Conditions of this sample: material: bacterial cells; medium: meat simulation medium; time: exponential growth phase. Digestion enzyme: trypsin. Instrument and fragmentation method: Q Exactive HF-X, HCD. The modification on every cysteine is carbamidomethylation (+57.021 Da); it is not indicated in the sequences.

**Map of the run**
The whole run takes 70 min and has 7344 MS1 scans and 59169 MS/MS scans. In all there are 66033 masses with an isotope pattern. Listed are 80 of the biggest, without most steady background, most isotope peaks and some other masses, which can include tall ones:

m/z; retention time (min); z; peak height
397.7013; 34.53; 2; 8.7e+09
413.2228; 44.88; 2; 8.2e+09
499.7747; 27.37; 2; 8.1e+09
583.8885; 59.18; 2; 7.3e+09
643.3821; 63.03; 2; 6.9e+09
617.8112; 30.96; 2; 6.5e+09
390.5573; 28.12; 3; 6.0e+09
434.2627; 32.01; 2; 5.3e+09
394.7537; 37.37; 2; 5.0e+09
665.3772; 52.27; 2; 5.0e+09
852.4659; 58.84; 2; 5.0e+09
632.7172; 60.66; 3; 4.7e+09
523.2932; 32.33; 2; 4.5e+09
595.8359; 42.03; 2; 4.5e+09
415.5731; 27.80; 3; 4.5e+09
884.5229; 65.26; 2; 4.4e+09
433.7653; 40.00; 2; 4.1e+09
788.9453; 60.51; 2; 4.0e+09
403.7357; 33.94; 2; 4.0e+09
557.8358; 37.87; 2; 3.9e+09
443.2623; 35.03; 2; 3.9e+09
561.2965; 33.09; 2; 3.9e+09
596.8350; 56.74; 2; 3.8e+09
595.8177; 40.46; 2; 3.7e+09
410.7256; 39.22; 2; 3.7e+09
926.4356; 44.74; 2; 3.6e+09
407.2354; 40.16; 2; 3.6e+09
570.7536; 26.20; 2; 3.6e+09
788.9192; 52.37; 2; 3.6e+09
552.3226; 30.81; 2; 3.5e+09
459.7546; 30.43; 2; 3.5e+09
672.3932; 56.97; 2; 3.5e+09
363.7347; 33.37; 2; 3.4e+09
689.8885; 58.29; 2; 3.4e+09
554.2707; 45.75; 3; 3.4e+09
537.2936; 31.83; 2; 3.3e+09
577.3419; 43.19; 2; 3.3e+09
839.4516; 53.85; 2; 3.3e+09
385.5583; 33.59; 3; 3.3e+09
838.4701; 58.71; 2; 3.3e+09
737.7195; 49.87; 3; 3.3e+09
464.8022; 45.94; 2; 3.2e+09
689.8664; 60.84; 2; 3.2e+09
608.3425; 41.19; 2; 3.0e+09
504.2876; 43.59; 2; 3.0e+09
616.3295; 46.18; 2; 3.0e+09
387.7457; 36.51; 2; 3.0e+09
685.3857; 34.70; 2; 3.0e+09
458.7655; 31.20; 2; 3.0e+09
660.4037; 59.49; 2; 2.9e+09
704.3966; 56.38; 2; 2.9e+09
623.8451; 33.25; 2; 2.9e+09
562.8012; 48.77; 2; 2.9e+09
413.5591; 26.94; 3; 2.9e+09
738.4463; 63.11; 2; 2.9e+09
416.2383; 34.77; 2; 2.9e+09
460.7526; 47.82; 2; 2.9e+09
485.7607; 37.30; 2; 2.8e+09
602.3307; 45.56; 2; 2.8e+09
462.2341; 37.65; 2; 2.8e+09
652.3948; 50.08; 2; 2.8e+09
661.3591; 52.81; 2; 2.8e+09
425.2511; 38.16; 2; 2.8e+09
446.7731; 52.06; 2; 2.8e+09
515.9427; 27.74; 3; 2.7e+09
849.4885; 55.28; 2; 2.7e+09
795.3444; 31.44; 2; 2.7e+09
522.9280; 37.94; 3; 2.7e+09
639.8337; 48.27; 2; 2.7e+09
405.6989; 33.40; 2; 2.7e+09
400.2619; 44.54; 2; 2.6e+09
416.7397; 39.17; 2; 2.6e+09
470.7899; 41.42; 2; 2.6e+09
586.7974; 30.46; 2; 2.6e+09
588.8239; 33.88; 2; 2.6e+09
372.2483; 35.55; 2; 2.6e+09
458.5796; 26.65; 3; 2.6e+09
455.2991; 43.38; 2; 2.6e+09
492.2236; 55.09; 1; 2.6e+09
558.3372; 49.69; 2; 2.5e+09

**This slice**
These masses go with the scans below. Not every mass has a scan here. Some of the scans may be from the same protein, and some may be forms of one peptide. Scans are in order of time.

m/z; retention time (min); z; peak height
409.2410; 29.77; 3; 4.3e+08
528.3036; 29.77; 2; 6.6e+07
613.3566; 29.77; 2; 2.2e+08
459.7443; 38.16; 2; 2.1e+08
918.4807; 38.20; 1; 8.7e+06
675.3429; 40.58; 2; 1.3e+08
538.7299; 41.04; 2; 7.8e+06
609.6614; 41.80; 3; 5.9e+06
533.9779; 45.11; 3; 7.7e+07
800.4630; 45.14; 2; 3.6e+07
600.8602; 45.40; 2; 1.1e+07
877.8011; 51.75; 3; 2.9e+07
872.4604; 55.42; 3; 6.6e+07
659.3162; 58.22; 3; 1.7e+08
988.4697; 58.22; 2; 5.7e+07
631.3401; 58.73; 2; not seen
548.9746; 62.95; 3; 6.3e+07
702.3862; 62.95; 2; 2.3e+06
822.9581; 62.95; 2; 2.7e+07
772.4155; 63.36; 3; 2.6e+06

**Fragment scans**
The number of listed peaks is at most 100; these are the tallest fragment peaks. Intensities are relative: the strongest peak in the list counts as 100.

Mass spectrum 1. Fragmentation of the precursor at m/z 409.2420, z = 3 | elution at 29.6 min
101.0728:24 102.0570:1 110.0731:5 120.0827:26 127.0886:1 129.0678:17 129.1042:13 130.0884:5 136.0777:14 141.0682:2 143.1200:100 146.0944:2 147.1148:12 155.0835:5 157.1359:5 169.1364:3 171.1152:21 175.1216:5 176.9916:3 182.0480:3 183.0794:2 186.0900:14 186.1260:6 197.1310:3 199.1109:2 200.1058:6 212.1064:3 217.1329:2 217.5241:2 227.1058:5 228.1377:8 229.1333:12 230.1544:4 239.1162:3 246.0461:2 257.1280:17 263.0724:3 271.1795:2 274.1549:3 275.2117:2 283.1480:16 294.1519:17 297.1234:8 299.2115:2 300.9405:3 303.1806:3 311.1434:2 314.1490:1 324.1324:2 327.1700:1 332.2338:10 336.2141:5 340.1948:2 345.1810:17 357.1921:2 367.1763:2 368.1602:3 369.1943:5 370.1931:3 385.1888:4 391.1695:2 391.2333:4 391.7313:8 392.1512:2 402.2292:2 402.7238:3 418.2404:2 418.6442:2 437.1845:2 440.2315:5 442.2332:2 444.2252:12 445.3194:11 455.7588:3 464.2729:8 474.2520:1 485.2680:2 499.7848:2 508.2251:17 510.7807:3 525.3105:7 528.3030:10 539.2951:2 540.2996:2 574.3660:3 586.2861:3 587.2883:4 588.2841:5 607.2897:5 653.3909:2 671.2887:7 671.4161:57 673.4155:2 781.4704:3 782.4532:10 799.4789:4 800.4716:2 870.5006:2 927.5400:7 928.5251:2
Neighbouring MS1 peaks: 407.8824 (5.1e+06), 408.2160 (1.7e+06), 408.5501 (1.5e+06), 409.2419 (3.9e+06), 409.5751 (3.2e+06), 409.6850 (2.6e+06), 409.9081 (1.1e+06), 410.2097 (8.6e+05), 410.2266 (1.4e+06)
Peptide call: GLGAGAQPEIGKK
How sure: 99%
Also possible: -
Source protein: Cell division protein FtsZ (ftsZ, A0A1D2K4K9)
What each peak is: a2+ 143.12; y6+ 671.42; imm. Q 101.07; b2+ 171.12; internal GA 129.07; internal GAQ 257.13; internal GAG 186.09; y1-H2O+ 129.10; y1+ 147.11; y4+ 445.32; y7-NH3+ 782.45; y3+ 332.23; y11++ 528.30; y7-NH3++ 391.73; y9++ 464.27; b3+ 228.14; y9+ 927.54; internal PEIGK 525.31; internal GK 186.13; internal AQ 200.11; internal PE 227.11; y6++ 336.21; y1-NH3+ 130.09; y7+ 799.48; y7-H2O++ 391.23; y5+ 574.37; y9-NH3++ 455.76; y7-H2O+ 781.47; b12++ 540.30; internal IGK 299.21; y2+ 275.21; internal PE-CO 199.11; imm. E 102.06

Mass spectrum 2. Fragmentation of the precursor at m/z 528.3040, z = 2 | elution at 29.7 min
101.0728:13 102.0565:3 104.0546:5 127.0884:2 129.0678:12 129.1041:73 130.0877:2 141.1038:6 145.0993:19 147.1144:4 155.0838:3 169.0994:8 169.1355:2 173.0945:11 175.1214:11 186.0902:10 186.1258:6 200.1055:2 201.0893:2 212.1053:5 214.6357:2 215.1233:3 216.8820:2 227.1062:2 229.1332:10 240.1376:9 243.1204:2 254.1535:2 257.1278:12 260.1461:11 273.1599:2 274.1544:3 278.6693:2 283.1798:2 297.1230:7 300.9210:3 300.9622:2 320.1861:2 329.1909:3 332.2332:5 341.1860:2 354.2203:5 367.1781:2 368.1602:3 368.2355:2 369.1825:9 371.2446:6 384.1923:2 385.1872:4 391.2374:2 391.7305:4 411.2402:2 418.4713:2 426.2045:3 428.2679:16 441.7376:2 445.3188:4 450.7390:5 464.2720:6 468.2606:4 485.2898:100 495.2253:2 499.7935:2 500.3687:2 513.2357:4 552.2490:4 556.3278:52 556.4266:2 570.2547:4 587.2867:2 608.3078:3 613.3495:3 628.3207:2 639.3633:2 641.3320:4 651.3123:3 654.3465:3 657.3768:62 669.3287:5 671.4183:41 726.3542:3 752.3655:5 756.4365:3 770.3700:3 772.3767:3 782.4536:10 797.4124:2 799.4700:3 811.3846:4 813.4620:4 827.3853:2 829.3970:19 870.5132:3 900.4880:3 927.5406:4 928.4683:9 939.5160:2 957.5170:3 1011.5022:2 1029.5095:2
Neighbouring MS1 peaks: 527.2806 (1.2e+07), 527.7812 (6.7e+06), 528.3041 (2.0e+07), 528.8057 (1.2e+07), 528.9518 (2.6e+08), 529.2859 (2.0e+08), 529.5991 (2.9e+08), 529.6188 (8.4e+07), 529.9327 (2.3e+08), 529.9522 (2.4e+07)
Relative to scan 1, the neutral mass is about 170.11 Da lighter. The two peak together, so the shorter may have broken off the longer in the ion source. Recurring here: scan 1's y1+, y3+, y4+, y6+, y7+, y9+ and y9++.
Peptide call: GAGAQPEIGKK
How sure: 99%
Also possible: -
Source protein: Cell division protein FtsZ (ftsZ, A0A1D2K4K9)
What each peak is: y1-H2O+ 129.10; y6+ 671.42; a2+ 101.07; b2+ 129.07; b4+ 257.13; a4+ 229.13; y7-NH3+ 782.45; b3+ 186.09; y9++ 464.27; y3+ 332.23; y4+ 445.32; y9+ 927.54; b5+ 385.19; y1+ 147.11; y7-NH3++ 391.73; y7+ 799.47; imm. E 102.06; y8+ 870.51; b5-NH3+ 368.16; y7-H2O++ 391.24; y1-NH3+ 130.09; y10++ 499.79; b5-H2O+ 367.18

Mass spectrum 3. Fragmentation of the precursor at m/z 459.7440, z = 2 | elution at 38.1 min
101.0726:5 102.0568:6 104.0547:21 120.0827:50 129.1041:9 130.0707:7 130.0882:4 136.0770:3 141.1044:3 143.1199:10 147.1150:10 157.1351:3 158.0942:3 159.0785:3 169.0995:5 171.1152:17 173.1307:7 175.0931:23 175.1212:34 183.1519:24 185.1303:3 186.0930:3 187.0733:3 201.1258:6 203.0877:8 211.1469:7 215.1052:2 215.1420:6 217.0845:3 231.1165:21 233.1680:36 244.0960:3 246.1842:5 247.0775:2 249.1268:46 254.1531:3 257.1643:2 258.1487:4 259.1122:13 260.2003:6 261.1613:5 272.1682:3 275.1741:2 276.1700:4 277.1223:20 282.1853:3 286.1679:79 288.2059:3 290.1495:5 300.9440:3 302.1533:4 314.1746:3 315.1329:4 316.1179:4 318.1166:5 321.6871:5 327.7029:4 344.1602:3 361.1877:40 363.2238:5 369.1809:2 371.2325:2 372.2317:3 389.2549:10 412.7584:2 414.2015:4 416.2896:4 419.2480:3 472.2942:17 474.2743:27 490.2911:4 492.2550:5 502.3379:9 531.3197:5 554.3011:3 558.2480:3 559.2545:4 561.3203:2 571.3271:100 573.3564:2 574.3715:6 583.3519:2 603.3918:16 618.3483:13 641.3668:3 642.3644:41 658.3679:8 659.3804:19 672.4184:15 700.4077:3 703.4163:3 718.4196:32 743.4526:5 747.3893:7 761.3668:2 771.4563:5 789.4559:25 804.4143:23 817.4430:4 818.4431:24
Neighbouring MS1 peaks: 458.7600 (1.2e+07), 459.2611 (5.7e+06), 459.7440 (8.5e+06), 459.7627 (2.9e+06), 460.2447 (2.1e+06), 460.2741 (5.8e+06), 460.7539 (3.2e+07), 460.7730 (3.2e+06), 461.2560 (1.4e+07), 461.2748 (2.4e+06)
Peptide call: EFAPIADR
How sure: 99%
Also possible: -
Source protein: Nitroreductase domain-containing protein (CNY62_02820, A0A1D2LTW5)
What each peak is: y5+ 571.33; y5++ 286.17; imm. F 120.08; a2+ 249.13; y6+ 642.36; y3+ 361.19; y1+ 175.12; y4+ 474.27; internal PI-CO 183.15; b2+ 277.12; b2-H2O+ 259.11; internal PI 211.15; a1+ 102.06; internal AP 169.10; y2+ 290.15; y6++ 321.69; internal AP-CO 141.10; internal AD 187.07; y5-NH3+ 554.30; y1-NH3+ 158.09; internal API 282.19; y3-NH3+ 344.16; internal IA 185.13; internal AD-CO 159.08; internal IA-CO 157.14
Further peaks fit a co-eluting peptide: IGEGAAMLR, charge 2, m/z 459.25; its peaks: b2+ 171.12; y2+ 288.21; y3+ 419.25; y6+ 618.35; y7+ 747.39; y8+ 804.41

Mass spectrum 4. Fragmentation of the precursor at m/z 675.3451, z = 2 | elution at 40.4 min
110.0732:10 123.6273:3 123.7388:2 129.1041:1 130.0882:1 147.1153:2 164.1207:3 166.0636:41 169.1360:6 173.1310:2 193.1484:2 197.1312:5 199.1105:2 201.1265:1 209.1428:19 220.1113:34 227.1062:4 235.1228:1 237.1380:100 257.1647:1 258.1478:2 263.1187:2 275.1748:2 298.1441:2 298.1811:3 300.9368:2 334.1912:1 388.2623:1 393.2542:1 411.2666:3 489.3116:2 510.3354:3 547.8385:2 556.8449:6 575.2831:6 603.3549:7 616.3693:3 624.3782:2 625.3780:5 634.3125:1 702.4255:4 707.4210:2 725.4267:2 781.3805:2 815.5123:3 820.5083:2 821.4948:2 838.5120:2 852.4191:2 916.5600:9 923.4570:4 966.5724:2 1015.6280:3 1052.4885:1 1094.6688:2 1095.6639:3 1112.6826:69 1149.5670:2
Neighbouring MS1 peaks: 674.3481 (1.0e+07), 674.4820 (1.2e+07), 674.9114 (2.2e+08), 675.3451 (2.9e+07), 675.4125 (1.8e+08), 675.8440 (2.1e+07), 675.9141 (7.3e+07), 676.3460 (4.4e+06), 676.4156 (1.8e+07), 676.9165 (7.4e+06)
Peptide call: VTPEAAFADTEAK
How sure: 90%
Also possible: -
Source protein: Nitroreductase domain-containing protein (CNY62_02820, A0A1D2LTW5)
What each peak is: y11++ 575.28; y9+ 923.46; b3+ 298.18; y1+ 147.12; y11+ 1149.57; y8+ 852.42; a2+ 173.13; y7+ 781.38; y1-H2O+ 129.10; y6+ 634.31; b2+ 201.13; y10+ 1052.49; y1-NH3+ 130.09

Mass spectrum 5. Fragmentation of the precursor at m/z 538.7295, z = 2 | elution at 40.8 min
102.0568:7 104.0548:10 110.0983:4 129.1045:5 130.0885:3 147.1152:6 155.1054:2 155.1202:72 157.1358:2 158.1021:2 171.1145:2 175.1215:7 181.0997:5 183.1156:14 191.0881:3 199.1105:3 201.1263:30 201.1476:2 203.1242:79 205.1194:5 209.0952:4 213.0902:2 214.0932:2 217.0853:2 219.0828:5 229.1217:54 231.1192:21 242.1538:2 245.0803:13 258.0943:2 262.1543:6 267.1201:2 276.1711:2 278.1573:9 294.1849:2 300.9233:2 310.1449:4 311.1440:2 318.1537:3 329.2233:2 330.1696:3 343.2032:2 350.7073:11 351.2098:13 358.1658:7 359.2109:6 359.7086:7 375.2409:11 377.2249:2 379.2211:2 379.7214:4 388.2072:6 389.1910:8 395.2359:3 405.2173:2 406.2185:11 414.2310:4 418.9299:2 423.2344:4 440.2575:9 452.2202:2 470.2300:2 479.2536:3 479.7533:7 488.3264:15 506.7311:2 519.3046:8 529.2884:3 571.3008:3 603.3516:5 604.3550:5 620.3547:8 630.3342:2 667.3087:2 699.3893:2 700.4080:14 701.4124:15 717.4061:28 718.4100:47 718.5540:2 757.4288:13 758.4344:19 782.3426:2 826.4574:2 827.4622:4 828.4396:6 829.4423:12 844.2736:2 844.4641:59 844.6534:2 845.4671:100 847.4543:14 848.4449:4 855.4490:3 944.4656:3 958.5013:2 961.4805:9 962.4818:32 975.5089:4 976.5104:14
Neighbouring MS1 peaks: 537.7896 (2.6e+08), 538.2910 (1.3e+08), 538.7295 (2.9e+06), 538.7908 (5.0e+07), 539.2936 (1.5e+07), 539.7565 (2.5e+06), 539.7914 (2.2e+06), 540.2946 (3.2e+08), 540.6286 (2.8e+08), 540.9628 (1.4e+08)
Peptide call: M(+15.99)FDFDETR
How sure: 90%
Also possible: -
Source protein: Cell division protein FtsZ (ftsZ, A0A1D2K4K9)
What each peak is: imm. M 104.05; imm. E 102.06; y1+ 175.12; y3+ 405.22; y6+ 782.34; prec-CH4SO++ 506.73; y5+ 667.31; a2+ 267.12; y2+ 276.17
Further peaks fit a co-eluting peptide: IDEPTLQMK, charge 2, m/z 537.78; its peaks: y1+ 147.12; b2+ 229.12; y2+ 278.16; b3+ 358.17; y3+ 406.22; y4+ 519.30; y5+ 620.35; y6+ 717.41; y8+ 961.48

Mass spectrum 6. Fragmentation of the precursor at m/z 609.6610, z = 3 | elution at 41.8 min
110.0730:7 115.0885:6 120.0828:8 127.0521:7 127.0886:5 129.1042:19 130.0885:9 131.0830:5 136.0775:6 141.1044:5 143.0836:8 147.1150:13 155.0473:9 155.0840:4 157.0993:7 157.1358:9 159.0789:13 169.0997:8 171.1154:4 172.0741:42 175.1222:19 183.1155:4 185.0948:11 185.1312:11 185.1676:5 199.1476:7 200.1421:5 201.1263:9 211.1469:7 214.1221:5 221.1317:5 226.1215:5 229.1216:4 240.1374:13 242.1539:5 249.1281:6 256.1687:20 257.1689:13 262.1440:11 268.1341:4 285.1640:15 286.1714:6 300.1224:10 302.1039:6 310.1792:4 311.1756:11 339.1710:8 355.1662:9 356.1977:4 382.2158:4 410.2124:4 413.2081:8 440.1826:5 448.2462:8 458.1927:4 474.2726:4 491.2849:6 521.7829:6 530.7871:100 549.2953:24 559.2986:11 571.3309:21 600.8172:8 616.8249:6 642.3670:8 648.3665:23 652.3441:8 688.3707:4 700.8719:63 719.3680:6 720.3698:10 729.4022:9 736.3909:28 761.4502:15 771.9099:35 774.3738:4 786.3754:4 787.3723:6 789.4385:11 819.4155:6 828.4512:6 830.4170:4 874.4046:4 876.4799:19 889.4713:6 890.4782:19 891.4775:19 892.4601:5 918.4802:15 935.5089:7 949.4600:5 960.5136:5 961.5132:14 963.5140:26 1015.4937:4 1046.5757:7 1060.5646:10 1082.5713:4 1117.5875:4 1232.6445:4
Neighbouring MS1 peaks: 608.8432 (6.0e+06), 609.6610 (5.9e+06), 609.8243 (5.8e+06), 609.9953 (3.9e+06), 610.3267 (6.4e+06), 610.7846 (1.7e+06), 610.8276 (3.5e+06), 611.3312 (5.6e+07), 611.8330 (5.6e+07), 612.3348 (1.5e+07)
Against scan 3, the neutral mass is about 908.49 Da heavier. The peaks in common include that scan's y1+, y4+, y5+, y5++ and y6+.
Peptide call: GNIAAPAGEKEFAPIADR
How sure: 99%
Also possible: -
Source protein: Nitroreductase domain-containing protein (CNY62_02820, A0A1D2LTW5)
What each peak is: y13++ 700.87; b2+ 172.07; y15++ 771.91; y14++ 736.39; y5+ 571.33; internal IAA 256.17; y1+ 175.12; b10-H2O+ 891.48; y8+ 918.48; internal AAP 240.14; y7+ 789.44; internal AAPA 311.18; b2-NH3+ 155.05; internal PAGE 355.17; y6+ 642.37; b8+ 652.34; b4-NH3+ 339.17; imm. F 120.08; y9+ 1046.58; y16++ 828.45; y11++ 616.82; y5++ 286.17; b10-NH3+ 892.46; internal PAG 226.12; b3-NH3+ 268.13; b5-NH3+ 410.21; b4+ 356.20; y4+ 474.27; y11+ 1232.64

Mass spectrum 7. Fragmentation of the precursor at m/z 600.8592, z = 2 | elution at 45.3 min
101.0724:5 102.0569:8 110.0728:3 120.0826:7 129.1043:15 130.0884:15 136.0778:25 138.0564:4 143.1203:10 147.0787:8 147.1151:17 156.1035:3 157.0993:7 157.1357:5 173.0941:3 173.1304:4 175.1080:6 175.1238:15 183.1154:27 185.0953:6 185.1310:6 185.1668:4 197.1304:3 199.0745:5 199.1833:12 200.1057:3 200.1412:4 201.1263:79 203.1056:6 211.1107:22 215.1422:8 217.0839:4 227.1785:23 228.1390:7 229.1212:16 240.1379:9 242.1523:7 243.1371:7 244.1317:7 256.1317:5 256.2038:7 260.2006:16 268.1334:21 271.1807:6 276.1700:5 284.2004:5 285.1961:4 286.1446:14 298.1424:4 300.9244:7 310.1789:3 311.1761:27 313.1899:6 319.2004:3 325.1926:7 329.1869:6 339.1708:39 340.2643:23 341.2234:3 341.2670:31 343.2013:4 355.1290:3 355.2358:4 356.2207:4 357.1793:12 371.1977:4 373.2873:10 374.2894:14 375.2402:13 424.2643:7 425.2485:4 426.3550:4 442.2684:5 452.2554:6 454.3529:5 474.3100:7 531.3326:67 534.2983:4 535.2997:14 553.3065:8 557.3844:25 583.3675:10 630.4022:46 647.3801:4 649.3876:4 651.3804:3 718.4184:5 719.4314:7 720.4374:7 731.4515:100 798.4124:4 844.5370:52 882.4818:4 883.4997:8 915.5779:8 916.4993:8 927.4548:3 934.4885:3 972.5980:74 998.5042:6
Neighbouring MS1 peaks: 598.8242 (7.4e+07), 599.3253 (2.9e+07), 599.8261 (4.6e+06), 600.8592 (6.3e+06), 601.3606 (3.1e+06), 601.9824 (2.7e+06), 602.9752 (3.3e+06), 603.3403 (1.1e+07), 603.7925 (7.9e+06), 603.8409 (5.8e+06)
Peptide call: EVGALTVGVVTR
How sure: 99%
Also possible: -
Source protein: Cell division protein FtsZ (ftsZ, A0A1D2K4K9)
What each peak is: y7+ 731.45; a2+ 201.13; y10+ 972.60; y5+ 531.33; y8+ 844.54; y6+ 630.40; b4-H2O+ 339.17; b2-H2O+ 211.11; b3-H2O+ 268.13; b2+ 229.12; y1+ 175.12; internal VG-CO 129.10; b3+ 286.14; y3+ 375.24; b4+ 357.18; a1+ 102.06; y9+ 915.58; b6-H2O+ 553.31; internal LT 215.14; internal GAL 242.15; internal VG 157.10; y4+ 474.31; internal VGA 228.14; a4+ 329.19; b5-H2O+ 452.26; internal AL 185.13; y2+ 276.17; internal AL-CO 157.14; internal GALT 343.20; internal VGAL 341.22; internal LT-H2O 197.13

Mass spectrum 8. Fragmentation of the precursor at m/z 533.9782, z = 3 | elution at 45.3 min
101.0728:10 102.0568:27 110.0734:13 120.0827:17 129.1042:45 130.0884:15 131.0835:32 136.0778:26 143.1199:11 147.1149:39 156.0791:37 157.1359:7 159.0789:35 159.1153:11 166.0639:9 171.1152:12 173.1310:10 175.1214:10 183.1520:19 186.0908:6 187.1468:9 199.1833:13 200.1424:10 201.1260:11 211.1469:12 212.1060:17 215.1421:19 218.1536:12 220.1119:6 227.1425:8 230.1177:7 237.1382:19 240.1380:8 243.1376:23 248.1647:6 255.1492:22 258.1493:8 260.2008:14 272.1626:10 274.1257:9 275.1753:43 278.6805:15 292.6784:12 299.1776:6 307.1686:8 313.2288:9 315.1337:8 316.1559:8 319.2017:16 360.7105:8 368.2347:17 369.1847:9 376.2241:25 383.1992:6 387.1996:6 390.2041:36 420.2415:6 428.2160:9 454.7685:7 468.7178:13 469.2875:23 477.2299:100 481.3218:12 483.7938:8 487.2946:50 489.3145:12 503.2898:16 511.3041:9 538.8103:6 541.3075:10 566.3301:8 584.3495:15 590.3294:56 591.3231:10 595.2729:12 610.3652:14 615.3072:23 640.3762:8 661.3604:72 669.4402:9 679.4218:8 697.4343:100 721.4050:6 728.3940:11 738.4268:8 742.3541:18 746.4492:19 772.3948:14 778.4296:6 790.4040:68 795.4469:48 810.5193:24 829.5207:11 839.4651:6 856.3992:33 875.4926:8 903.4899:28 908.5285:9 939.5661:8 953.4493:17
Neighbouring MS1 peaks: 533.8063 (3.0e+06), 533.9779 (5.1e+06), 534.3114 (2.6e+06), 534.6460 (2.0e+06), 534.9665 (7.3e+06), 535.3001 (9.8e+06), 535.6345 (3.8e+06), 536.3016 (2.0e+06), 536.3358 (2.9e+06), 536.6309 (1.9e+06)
Peptide call: KAISSPLLEASIDGAK
How sure: 99%
Also possible: -
Source protein: Cell division protein FtsZ (ftsZ, A0A1D2K4K9)
What each peak is: b7+ 697.43; y7+ 661.36; y8+ 790.40; b5+ 487.29; y1-H2O+ 129.10; y3+ 275.18; y1+ 147.11; y4+ 390.20; y9+ 903.49; imm. E 102.06; b8+ 810.52; b5-H2O+ 469.29; y5+ 503.29; y1-NH3+ 130.09; b6+ 584.35; y8-H2O+ 772.39; y2+ 218.15; b6++ 292.68; y2-NH3+ 201.13; b2+ 200.14; internal AIS 272.16; b3+ 313.23; a7+ 669.44; y3-NH3+ 258.15; b7-H2O+ 679.42; b9+ 939.57; internal SID 316.16

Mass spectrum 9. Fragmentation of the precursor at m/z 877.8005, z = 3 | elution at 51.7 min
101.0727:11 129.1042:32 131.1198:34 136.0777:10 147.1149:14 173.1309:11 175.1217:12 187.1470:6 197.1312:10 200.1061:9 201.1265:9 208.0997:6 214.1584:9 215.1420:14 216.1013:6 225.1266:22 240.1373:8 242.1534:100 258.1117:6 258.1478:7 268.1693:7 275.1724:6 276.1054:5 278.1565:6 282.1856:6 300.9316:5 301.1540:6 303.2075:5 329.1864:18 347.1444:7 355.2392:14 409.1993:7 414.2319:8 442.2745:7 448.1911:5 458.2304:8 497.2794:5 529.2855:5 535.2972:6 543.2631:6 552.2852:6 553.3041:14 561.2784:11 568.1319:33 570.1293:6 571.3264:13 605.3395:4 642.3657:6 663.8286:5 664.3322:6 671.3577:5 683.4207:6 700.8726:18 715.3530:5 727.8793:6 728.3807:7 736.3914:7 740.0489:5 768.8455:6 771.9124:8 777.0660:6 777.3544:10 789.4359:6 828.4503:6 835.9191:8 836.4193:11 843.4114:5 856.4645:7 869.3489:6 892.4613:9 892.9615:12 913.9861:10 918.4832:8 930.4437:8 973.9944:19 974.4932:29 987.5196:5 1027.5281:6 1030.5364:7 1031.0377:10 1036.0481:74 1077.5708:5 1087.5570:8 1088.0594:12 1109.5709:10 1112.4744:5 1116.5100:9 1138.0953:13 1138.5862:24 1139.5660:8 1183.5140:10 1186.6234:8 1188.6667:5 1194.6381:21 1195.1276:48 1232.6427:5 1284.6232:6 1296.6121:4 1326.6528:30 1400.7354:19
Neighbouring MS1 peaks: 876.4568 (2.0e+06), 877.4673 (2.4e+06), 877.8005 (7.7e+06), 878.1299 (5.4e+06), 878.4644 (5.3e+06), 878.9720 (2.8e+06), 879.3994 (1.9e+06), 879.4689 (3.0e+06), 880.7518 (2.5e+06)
Relative to scan 6, the neutral mass is about 804.42 Da heavier. The peaks in common include that scan's y6+, y7+, y8+, y11+, y13++, y14++, y15++ and y16++.
Peptide call: LTAQM(+15.99)PFGNIAAPAGEKEFAPIADR
How sure: 90%
Also possible: -
Source protein: Nitroreductase domain-containing protein (CNY62_02820, A0A1D2LTW5)
What each peak is: y20++ 1036.05; y13+ 1400.74; y13++ 700.87; b2+ 215.14; y5+ 571.33; y1+ 175.12; b5+ 561.28; imm. Q 101.07; y18++ 913.99; y21++ 1109.57; b2-H2O+ 197.13; y8+ 918.48; y15++ 771.91; internal AAP 240.14; internal AQM(+15.99) 347.14; y14++ 736.39; y14-NH3++ M+1 728.38; b3-H2O+ 268.17; internal AGE 258.11; a2+ 187.15; internal API 282.19; y7+ 789.44; y20-NH3++ 1027.53; y6+ 642.37; b5-H2O+ 543.26; y14-NH3++ 727.88; internal TAQ 301.15; y16++ 828.45; b5-CH4SO+ 497.28; y21-CH4SO++ 1077.57; y11+ 1232.64; internal TAQM(+15.99) 448.19; y19++ 987.52; internal PFGNI 529.29
Further peaks fit a co-eluting peptide: LQLTNIYLSEKPLGESGAYNYQK, charge 3, m/z 877.13; its peaks: y1+ 147.11; b2+ 242.15; b3+ 355.24; y4+ 552.29; b6+ 683.42; y5+ 715.35; y7+ 843.41; y8+ 930.44; y10+ 1116.51; y12+ 1326.65

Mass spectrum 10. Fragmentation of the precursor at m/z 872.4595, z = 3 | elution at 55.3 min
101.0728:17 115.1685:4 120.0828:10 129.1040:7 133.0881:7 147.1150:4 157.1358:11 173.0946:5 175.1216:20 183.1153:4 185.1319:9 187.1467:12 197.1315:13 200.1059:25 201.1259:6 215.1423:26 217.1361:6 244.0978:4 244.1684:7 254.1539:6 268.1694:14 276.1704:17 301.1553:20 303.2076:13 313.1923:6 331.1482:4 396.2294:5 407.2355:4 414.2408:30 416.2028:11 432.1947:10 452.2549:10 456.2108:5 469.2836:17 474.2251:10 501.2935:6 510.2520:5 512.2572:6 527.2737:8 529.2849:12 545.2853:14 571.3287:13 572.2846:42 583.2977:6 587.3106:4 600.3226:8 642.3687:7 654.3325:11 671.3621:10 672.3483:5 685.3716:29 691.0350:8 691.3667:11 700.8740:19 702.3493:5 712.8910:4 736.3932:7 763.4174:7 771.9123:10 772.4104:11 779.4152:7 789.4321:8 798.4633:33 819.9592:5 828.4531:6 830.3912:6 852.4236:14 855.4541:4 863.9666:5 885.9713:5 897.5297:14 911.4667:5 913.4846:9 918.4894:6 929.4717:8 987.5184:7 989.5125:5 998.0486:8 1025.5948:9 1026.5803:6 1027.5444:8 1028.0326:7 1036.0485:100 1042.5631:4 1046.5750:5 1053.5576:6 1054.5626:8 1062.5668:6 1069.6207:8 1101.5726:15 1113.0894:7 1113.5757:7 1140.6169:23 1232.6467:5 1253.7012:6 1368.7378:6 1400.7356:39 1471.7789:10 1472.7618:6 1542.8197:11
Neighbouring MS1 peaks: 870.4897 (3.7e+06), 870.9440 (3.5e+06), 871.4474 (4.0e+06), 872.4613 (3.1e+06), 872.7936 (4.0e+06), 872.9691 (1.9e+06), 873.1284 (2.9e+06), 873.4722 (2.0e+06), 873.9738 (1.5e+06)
Against scan 9, this peptide measures about 16.02 Da lighter. The peaks in common include that scan's y11+, y13+, y13++, y14++, y15++, y16++, y19++ and y20++. Moved by the same mass, divided by the ion's charge: scan 9's y21++ to 1101.57.
Peptide call: LTAQMPFGNIAAPAGEKEFAPIADR
How sure: 99%
Also possible: -
Source protein: Nitroreductase domain-containing protein (CNY62_02820, A0A1D2LTW5)
What each peak is: y20++ 1036.05; y13+ 1400.74; b4+ 414.24; b2+ 215.14; y1+ 175.12; internal TAQ 301.16; y13++ 700.87; imm. Q 101.07; y21++ 1101.57; b3-H2O+ 268.17; b5+ 545.29; b2-H2O+ 197.13; y5+ 571.33; a2+ 187.15; internal PFGNI 529.28; y15+ 1542.82; internal PFGN 416.20; y7-NH3+ 772.41; internal TAQM 432.19; y15++ 771.91; y14+ 1471.78; imm. F 120.08; b5-H2O+ 527.27; internal PFGNIA 600.32; y7+ 789.43; y20-NH3++ 1027.54; y14++ 736.39; y19++ 987.52; y6+ 642.37; y16++ 828.45; y8+ 918.49; b4-H2O+ 396.23; y11+ 1232.65; y9+ 1046.58; internal AQM 331.15

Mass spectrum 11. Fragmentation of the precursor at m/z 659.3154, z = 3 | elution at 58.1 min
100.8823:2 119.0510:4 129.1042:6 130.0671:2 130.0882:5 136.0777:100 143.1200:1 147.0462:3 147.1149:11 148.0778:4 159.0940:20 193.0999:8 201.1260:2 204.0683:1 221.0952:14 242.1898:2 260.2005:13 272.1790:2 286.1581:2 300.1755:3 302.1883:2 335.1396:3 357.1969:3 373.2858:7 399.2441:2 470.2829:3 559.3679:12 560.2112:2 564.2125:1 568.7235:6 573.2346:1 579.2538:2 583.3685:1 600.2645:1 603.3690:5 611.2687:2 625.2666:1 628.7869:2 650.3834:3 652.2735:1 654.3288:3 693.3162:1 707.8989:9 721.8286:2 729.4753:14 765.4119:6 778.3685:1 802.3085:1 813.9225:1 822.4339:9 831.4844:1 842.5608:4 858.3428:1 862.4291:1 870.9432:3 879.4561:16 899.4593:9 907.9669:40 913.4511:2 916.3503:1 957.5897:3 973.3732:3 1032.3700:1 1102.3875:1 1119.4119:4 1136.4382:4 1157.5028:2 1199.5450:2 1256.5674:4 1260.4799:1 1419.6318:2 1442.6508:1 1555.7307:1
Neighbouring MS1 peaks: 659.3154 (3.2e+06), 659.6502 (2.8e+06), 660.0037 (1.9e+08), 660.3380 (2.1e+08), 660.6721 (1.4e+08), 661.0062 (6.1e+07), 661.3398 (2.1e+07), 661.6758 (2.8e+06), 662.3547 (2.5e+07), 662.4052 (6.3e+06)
Peptide call: HDFEADSDDLDIPAFLR
How sure: 90%
Also possible: -
Source protein: Cell division protein FtsZ (ftsZ, A0A1D2K4K9)
What each peak is: y5+ 603.37; y5++ 302.19; b9+ 1032.37; y7+ 831.48; b11+ 1260.48; b10++ 573.23; y15++ 862.43; b7+ 802.31
Further peaks fit a co-eluting peptide: YGNNDDRADDIAVWLLK, charge 3, m/z 660.00; its peaks: y1+ 147.11; b2+ 221.10; y2+ 260.20; b3+ 335.14; y3+ 373.29; y4+ 559.37; b5+ 564.21; y6+ 729.48; y7+ 842.56; y8+ 957.59; b10+ 1136.44; b13+ 1419.63

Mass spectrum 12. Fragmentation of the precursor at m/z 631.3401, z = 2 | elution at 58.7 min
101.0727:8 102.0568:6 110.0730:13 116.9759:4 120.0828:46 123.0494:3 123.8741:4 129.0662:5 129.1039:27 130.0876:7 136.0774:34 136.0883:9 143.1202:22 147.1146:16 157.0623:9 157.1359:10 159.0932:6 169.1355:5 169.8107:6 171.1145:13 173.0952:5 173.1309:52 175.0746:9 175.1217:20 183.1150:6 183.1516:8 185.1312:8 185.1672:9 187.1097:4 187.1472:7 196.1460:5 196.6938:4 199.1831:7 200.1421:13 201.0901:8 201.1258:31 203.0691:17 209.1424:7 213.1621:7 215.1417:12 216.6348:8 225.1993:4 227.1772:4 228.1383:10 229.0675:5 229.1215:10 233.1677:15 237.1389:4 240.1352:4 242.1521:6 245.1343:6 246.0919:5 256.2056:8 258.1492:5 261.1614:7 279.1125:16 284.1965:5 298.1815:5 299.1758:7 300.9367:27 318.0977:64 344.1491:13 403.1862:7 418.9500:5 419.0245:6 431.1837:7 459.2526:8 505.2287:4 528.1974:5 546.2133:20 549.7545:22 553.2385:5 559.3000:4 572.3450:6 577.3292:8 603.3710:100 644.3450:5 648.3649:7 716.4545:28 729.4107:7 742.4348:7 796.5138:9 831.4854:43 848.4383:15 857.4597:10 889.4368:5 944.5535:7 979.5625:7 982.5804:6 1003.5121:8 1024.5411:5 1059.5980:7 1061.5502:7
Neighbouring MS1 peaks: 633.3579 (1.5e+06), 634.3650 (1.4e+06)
Compared with scan 11, this peptide measures about 714.26 Da lighter. Shared peaks include that scan's y5+ and y7+. Shifted by that mass: scan 11's b11+ to 546.21 (b5+ here).
Peptide call: SDDLDIPAFLR
How sure: 90%
Also possible: -
Source protein: Cell division protein FtsZ (ftsZ, A0A1D2K4K9)
What each peak is: y5+ 603.37; b3+ 318.10; imm. F 120.08; y7+ 831.49; y6+ 716.45; b5+ 546.21; y1+ 175.12; b2+ 203.07; internal DDL 344.15; a2+ 175.07; b4+ 431.18; a4+ 403.19; y9+ 1059.60; b5-H2O+ 528.20

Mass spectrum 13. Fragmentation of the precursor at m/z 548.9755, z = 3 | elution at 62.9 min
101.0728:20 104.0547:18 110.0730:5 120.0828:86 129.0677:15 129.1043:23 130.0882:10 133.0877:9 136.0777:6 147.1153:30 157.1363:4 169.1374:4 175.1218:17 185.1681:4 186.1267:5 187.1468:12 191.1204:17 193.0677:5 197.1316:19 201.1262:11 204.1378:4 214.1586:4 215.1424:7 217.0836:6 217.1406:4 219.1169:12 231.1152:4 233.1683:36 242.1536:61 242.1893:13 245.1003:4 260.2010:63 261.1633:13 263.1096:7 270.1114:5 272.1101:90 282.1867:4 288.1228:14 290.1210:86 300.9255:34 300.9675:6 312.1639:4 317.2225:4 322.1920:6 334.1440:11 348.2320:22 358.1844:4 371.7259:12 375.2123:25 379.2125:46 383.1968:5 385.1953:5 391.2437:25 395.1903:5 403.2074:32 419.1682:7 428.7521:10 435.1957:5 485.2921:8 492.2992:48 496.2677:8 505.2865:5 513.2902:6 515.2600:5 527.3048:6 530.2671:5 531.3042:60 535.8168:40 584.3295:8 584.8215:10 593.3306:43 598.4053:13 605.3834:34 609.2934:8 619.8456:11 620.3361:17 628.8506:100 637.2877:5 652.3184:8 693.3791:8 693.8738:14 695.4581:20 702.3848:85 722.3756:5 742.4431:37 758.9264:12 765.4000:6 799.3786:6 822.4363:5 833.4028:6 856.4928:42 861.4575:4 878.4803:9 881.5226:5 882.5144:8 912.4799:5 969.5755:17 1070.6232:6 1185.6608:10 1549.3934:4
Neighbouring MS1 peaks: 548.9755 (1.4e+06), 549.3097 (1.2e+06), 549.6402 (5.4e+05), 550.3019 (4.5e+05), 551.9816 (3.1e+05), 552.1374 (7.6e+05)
Peptide call: GALFADTLNHLIGFR
How sure: 99%
Also possible: -
Source protein: Putative oligoendopeptidase (BTBSAS_110032, A0A2X0QEI6)
What each peak is: y11++ 628.85; imm. F 120.08; y12++ 702.38; b3+ 242.15; y4+ 492.30; y3+ 379.21; y10++ 593.33; y7+ 856.49; y9++ 535.82; y6+ 742.44; internal LF-CO 233.17; y5+ 605.38; a2+ 101.07; internal TL-H2O 197.13; internal FA-CO 191.12; y1+ 175.12; y11-NH3++ 620.34; y8+ 969.58; b2+ 129.07; y12-NH3++ 693.87; internal ADT 288.12; internal LF 261.16; y13++ 758.93; internal FA 219.12; internal TL-CO 187.15; y6++ 371.73; y11-H2O++ 619.85; internal FAD 334.14; y7++ 428.75; y10-NH3++ 584.82; y10+ 1185.66; y10-H2O++ 584.33; y8++ 485.29; y12-H2O++ 693.38; internal TL 215.14; y9+ 1070.62; internal DT 217.08; y2+ 322.19; y9-NH3++ 527.30; internal FADT 435.20; imm. H 110.07; internal ADT-H2O 270.11; a3+ 214.16

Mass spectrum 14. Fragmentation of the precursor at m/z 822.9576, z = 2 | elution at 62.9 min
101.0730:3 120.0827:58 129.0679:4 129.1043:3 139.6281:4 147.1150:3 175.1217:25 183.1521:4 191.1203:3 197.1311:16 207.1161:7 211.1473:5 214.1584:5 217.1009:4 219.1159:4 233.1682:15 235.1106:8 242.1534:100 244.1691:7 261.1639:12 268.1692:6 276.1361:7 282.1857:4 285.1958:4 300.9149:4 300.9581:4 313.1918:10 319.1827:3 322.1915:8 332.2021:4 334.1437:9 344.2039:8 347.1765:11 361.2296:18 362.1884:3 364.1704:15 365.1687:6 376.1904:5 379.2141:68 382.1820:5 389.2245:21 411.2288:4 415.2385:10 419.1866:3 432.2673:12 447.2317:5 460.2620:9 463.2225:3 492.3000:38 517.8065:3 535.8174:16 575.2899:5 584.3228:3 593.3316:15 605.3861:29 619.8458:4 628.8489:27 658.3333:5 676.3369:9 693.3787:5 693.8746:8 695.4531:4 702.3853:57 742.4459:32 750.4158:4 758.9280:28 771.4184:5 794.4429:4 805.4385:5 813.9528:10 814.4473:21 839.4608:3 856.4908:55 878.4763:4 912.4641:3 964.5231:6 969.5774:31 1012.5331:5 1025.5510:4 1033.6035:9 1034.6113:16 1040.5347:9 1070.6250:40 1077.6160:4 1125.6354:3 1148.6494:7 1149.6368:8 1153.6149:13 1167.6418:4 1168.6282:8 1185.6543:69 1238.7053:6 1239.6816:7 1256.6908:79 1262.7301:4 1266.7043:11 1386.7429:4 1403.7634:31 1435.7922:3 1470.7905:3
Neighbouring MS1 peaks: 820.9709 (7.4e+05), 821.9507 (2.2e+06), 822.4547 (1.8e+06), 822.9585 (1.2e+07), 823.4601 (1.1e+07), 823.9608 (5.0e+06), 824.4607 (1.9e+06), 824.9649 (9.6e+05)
Same neutral mass as scan 13, in a different charge state and at about the same time. Recurring here: that scan's y8+, y9+, y9++, y10+, y10++, y11++, y12++ and y13++.
Peptide call: GALFADTLNHLIGFR
How sure: 99%
Also possible: -
Source protein: Putative oligoendopeptidase (BTBSAS_110032, A0A2X0QEI6)
What each peak is: b3+ 242.15; y11+ 1256.69; y10+ 1185.65; y3+ 379.21; imm. F 120.08; y12++ 702.39; y7+ 856.49; y9+ 1070.63; y4+ 492.30; y6+ 742.45; y12+ 1403.76; y8+ 969.58; y5+ 605.39; y13++ 758.93; y11++ 628.85; y1+ 175.12; prec-NH3++ 814.45; b4+ 389.22; a4+ 361.23; y9++ 535.82; internal LF-CO 233.17; y10++ 593.33; b11+ 1153.61; a5+ 432.27; internal LF 261.16; b12+ 1266.70; prec-H2O++ 813.95; b5+ 460.26; internal FAD 334.14; b10+ 1040.53; b7+ 676.34; y12-NH3++ 693.87; y2+ 322.19; y10-NH3+ 1168.63; a12+ 1238.71; b6+ 575.29; internal LFAD 447.23; y12-H2O++ 693.38; a3+ 214.16; a10+ 1012.53; b7-H2O+ 658.33; b8-H2O+ 771.42; b2+ 129.07; internal ALF 332.20; internal FA 219.12; y11-H2O++ 619.85; y12-NH3+ 1386.74; y13-NH3++ 750.42; y14++ 794.44; y10-H2O+ 1167.64; y3-NH3+ 362.19; y10-H2O++ 584.32; a2+ 101.07; y7-NH3+ 839.46; internal FA-CO 191.12; b14+ 1470.79

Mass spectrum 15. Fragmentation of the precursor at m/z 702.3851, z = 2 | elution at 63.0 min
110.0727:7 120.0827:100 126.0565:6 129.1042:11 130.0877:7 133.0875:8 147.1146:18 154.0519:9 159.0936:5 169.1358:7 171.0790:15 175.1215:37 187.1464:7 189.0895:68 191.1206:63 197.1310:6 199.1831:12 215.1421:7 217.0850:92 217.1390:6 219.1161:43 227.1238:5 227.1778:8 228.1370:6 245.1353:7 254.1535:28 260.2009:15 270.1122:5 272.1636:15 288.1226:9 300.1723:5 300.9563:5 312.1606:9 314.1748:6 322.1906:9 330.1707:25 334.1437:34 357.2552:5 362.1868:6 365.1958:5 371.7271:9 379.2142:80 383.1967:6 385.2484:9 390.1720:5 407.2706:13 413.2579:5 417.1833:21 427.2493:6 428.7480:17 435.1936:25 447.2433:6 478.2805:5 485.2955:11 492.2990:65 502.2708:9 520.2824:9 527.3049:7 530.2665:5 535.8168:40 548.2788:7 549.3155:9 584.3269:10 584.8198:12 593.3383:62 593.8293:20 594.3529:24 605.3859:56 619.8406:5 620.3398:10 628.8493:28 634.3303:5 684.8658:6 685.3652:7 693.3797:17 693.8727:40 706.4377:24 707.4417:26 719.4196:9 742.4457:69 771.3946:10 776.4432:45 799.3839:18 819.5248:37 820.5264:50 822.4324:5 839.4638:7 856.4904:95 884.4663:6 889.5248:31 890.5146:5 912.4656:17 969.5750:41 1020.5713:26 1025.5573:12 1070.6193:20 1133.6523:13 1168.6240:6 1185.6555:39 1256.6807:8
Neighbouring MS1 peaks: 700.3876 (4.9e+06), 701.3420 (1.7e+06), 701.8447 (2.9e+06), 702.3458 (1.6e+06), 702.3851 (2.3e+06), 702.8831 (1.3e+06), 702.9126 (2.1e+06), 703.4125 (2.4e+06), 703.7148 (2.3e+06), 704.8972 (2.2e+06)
Compared with scan 14, this peptide measures about 241.14 Da lighter. The two peak together, so the shorter may have broken off the longer in the ion source. The peaks in common include that scan's y6+, y7+, y8+, y9+, y9++, y10+, y11+ and y11++. Moved by the same mass: that scan's b5+ to 219.12 (b2+ here), b6+ to 334.14 (b3+ here), b7+ to 435.19 (b4+ here), b10+ to 799.38 (b7+ here), b11+ to 912.47 (b8+ here).
Peptide call: FADTLNHLIGFR
How sure: 99%
Also possible: -
Source protein: Putative oligoendopeptidase (BTBSAS_110032, A0A2X0QEI6)
What each peak is: imm. F 120.08; y7+ 856.49; internal DT 217.09; y3+ 379.21; y6+ 742.45; internal DT-CO 189.09; y4+ 492.30; a2+ 191.12; y5+ 605.39; b2+ 219.12; y8+ 969.58; prec-NH3++ 693.87; y9++ 535.82; y10+ 1185.66; y1+ 175.12; b3+ 334.14; y11++ 628.85; internal DTL 330.17; b4+ 435.19; b4-H2O+ 417.18; y9+ 1070.62; b7+ 799.38; b8+ 912.47; y7++ 428.75; prec-H2O++ 693.38; internal LI-CO 199.18; y10-NH3++ 584.82; b9+ 1025.56; y8++ 485.30; y10-H2O++ 584.33; y11-NH3++ 620.34; internal ADT 288.12; y2+ 322.19; internal DTL-H2O 312.16; a5+ 520.28; y6++ 371.73; internal LI 227.18; y11+ 1256.68; b5+ 548.28; imm. H 110.07; internal TL 215.14; y9-NH3++ 527.30; internal TL-CO 187.15; y7-NH3+ 839.46; y3-NH3+ 362.19; internal TL-H2O 197.13; y10-NH3+ 1168.62; internal LN 228.14; internal LNH 365.20; b5-H2O+ 530.27; internal LNHL 478.28; y11-H2O++ 619.84; internal ADT-H2O 270.11

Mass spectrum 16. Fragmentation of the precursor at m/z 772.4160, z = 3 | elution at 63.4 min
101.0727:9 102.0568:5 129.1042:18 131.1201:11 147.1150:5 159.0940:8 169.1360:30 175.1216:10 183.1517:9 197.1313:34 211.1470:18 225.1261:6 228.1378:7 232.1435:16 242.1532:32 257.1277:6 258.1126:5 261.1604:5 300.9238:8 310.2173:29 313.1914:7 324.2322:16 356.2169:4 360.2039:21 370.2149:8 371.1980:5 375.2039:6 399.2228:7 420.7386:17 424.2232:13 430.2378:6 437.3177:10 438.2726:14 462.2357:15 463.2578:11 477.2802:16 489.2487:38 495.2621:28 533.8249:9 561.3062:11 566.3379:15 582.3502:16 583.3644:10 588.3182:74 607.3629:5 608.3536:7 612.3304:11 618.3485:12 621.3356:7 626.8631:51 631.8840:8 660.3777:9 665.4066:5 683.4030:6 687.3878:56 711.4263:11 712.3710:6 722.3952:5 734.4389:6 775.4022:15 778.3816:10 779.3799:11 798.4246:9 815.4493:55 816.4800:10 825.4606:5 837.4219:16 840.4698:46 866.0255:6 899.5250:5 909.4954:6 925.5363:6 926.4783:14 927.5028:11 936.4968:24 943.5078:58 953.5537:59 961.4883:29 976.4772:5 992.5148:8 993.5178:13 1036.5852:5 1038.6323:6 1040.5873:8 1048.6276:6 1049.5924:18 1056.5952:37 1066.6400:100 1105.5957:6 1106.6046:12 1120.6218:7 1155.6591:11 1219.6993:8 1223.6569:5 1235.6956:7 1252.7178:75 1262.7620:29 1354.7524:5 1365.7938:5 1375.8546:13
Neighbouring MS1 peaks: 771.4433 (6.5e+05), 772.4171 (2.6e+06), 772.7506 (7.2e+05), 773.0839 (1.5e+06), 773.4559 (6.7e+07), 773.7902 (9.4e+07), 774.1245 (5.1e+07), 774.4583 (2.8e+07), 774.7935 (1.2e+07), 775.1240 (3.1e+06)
Peptide call: LNRLEEATLNSIWDVVSNNK
How sure: 90%
Also possible: -
Source protein: Putative oligoendopeptidase (BTBSAS_110032, A0A2X0QEI6)
What each peak is: y8+ 961.49; y1-H2O+ 129.10; y7+ 775.40; y4+ 462.24; b8+ 927.50; y5+ 561.31; b11-H2O++ 612.33; y6+ 660.38; b9+ 1040.59; imm. W 159.09; b11++ 621.34; b2+ 228.14; y3+ 375.20; b8-H2O+ 909.50; b12+ 1354.75; b11-H2O+ 1223.66; imm. E 102.06; y2+ 261.16; y1+ 147.12

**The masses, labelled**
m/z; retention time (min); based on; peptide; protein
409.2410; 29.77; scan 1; GLGAGAQPEIGKK; ftsZ
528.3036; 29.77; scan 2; GAGAQPEIGKK; ftsZ
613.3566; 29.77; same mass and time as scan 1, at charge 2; GLGAGAQPEIGKK; ftsZ
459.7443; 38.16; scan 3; EFAPIADR; Nitroreductase domain-containing protein (A0A1D2LTW5)
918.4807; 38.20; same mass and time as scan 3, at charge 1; EFAPIADR; Nitroreductase domain-containing protein (A0A1D2LTW5)
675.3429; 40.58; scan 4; VTPEAAFADTEAK; Nitroreductase domain-containing protein (A0A1D2LTW5)
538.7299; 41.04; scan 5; M(+15.99)FDFDETR; ftsZ
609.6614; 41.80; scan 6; GNIAAPAGEKEFAPIADR; Nitroreductase domain-containing protein (A0A1D2LTW5)
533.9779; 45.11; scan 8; KAISSPLLEASIDGAK; ftsZ
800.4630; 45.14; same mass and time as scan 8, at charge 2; KAISSPLLEASIDGAK; ftsZ
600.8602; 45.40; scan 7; EVGALTVGVVTR; ftsZ
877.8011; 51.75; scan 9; LTAQM(+15.99)PFGNIAAPAGEKEFAPIADR; Nitroreductase domain-containing protein (A0A1D2LTW5)
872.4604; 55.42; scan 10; LTAQMPFGNIAAPAGEKEFAPIADR; Nitroreductase domain-containing protein (A0A1D2LTW5)
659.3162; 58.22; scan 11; HDFEADSDDLDIPAFLR; ftsZ
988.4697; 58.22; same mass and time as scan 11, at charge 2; HDFEADSDDLDIPAFLR; ftsZ
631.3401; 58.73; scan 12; SDDLDIPAFLR; ftsZ
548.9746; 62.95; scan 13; GALFADTLNHLIGFR; Putative oligoendopeptidase (A0A2X0QEI6)
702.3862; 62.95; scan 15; FADTLNHLIGFR; Putative oligoendopeptidase (A0A2X0QEI6)
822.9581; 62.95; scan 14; GALFADTLNHLIGFR; Putative oligoendopeptidase (A0A2X0QEI6)
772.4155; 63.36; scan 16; LNRLEEATLNSIWDVVSNNK; Putative oligoendopeptidase (A0A2X0QEI6)

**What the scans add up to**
- Scans 1, 2, 5, 7, 8, 11 and 12: 7 peptides of Cell division protein FtsZ (ftsZ, A0A1D2K4K9). These scans cover residues 1-8, 68-80, 123-134, 243-258 and 354-370 of its 376 residues.
- Scans 3, 4, 6, 9 and 10: 4 peptides of Nitroreductase domain-containing protein (CNY62_02820, A0A1D2LTW5). These scans cover residues 73-85 and 170-194 of its 200 residues.
- Scans 13, 14, 15 and 16: 3 peptides of Putative oligoendopeptidase (BTBSAS_110032, A0A2X0QEI6). These scans cover residues 224-238 and 256-275 of its 595 residues.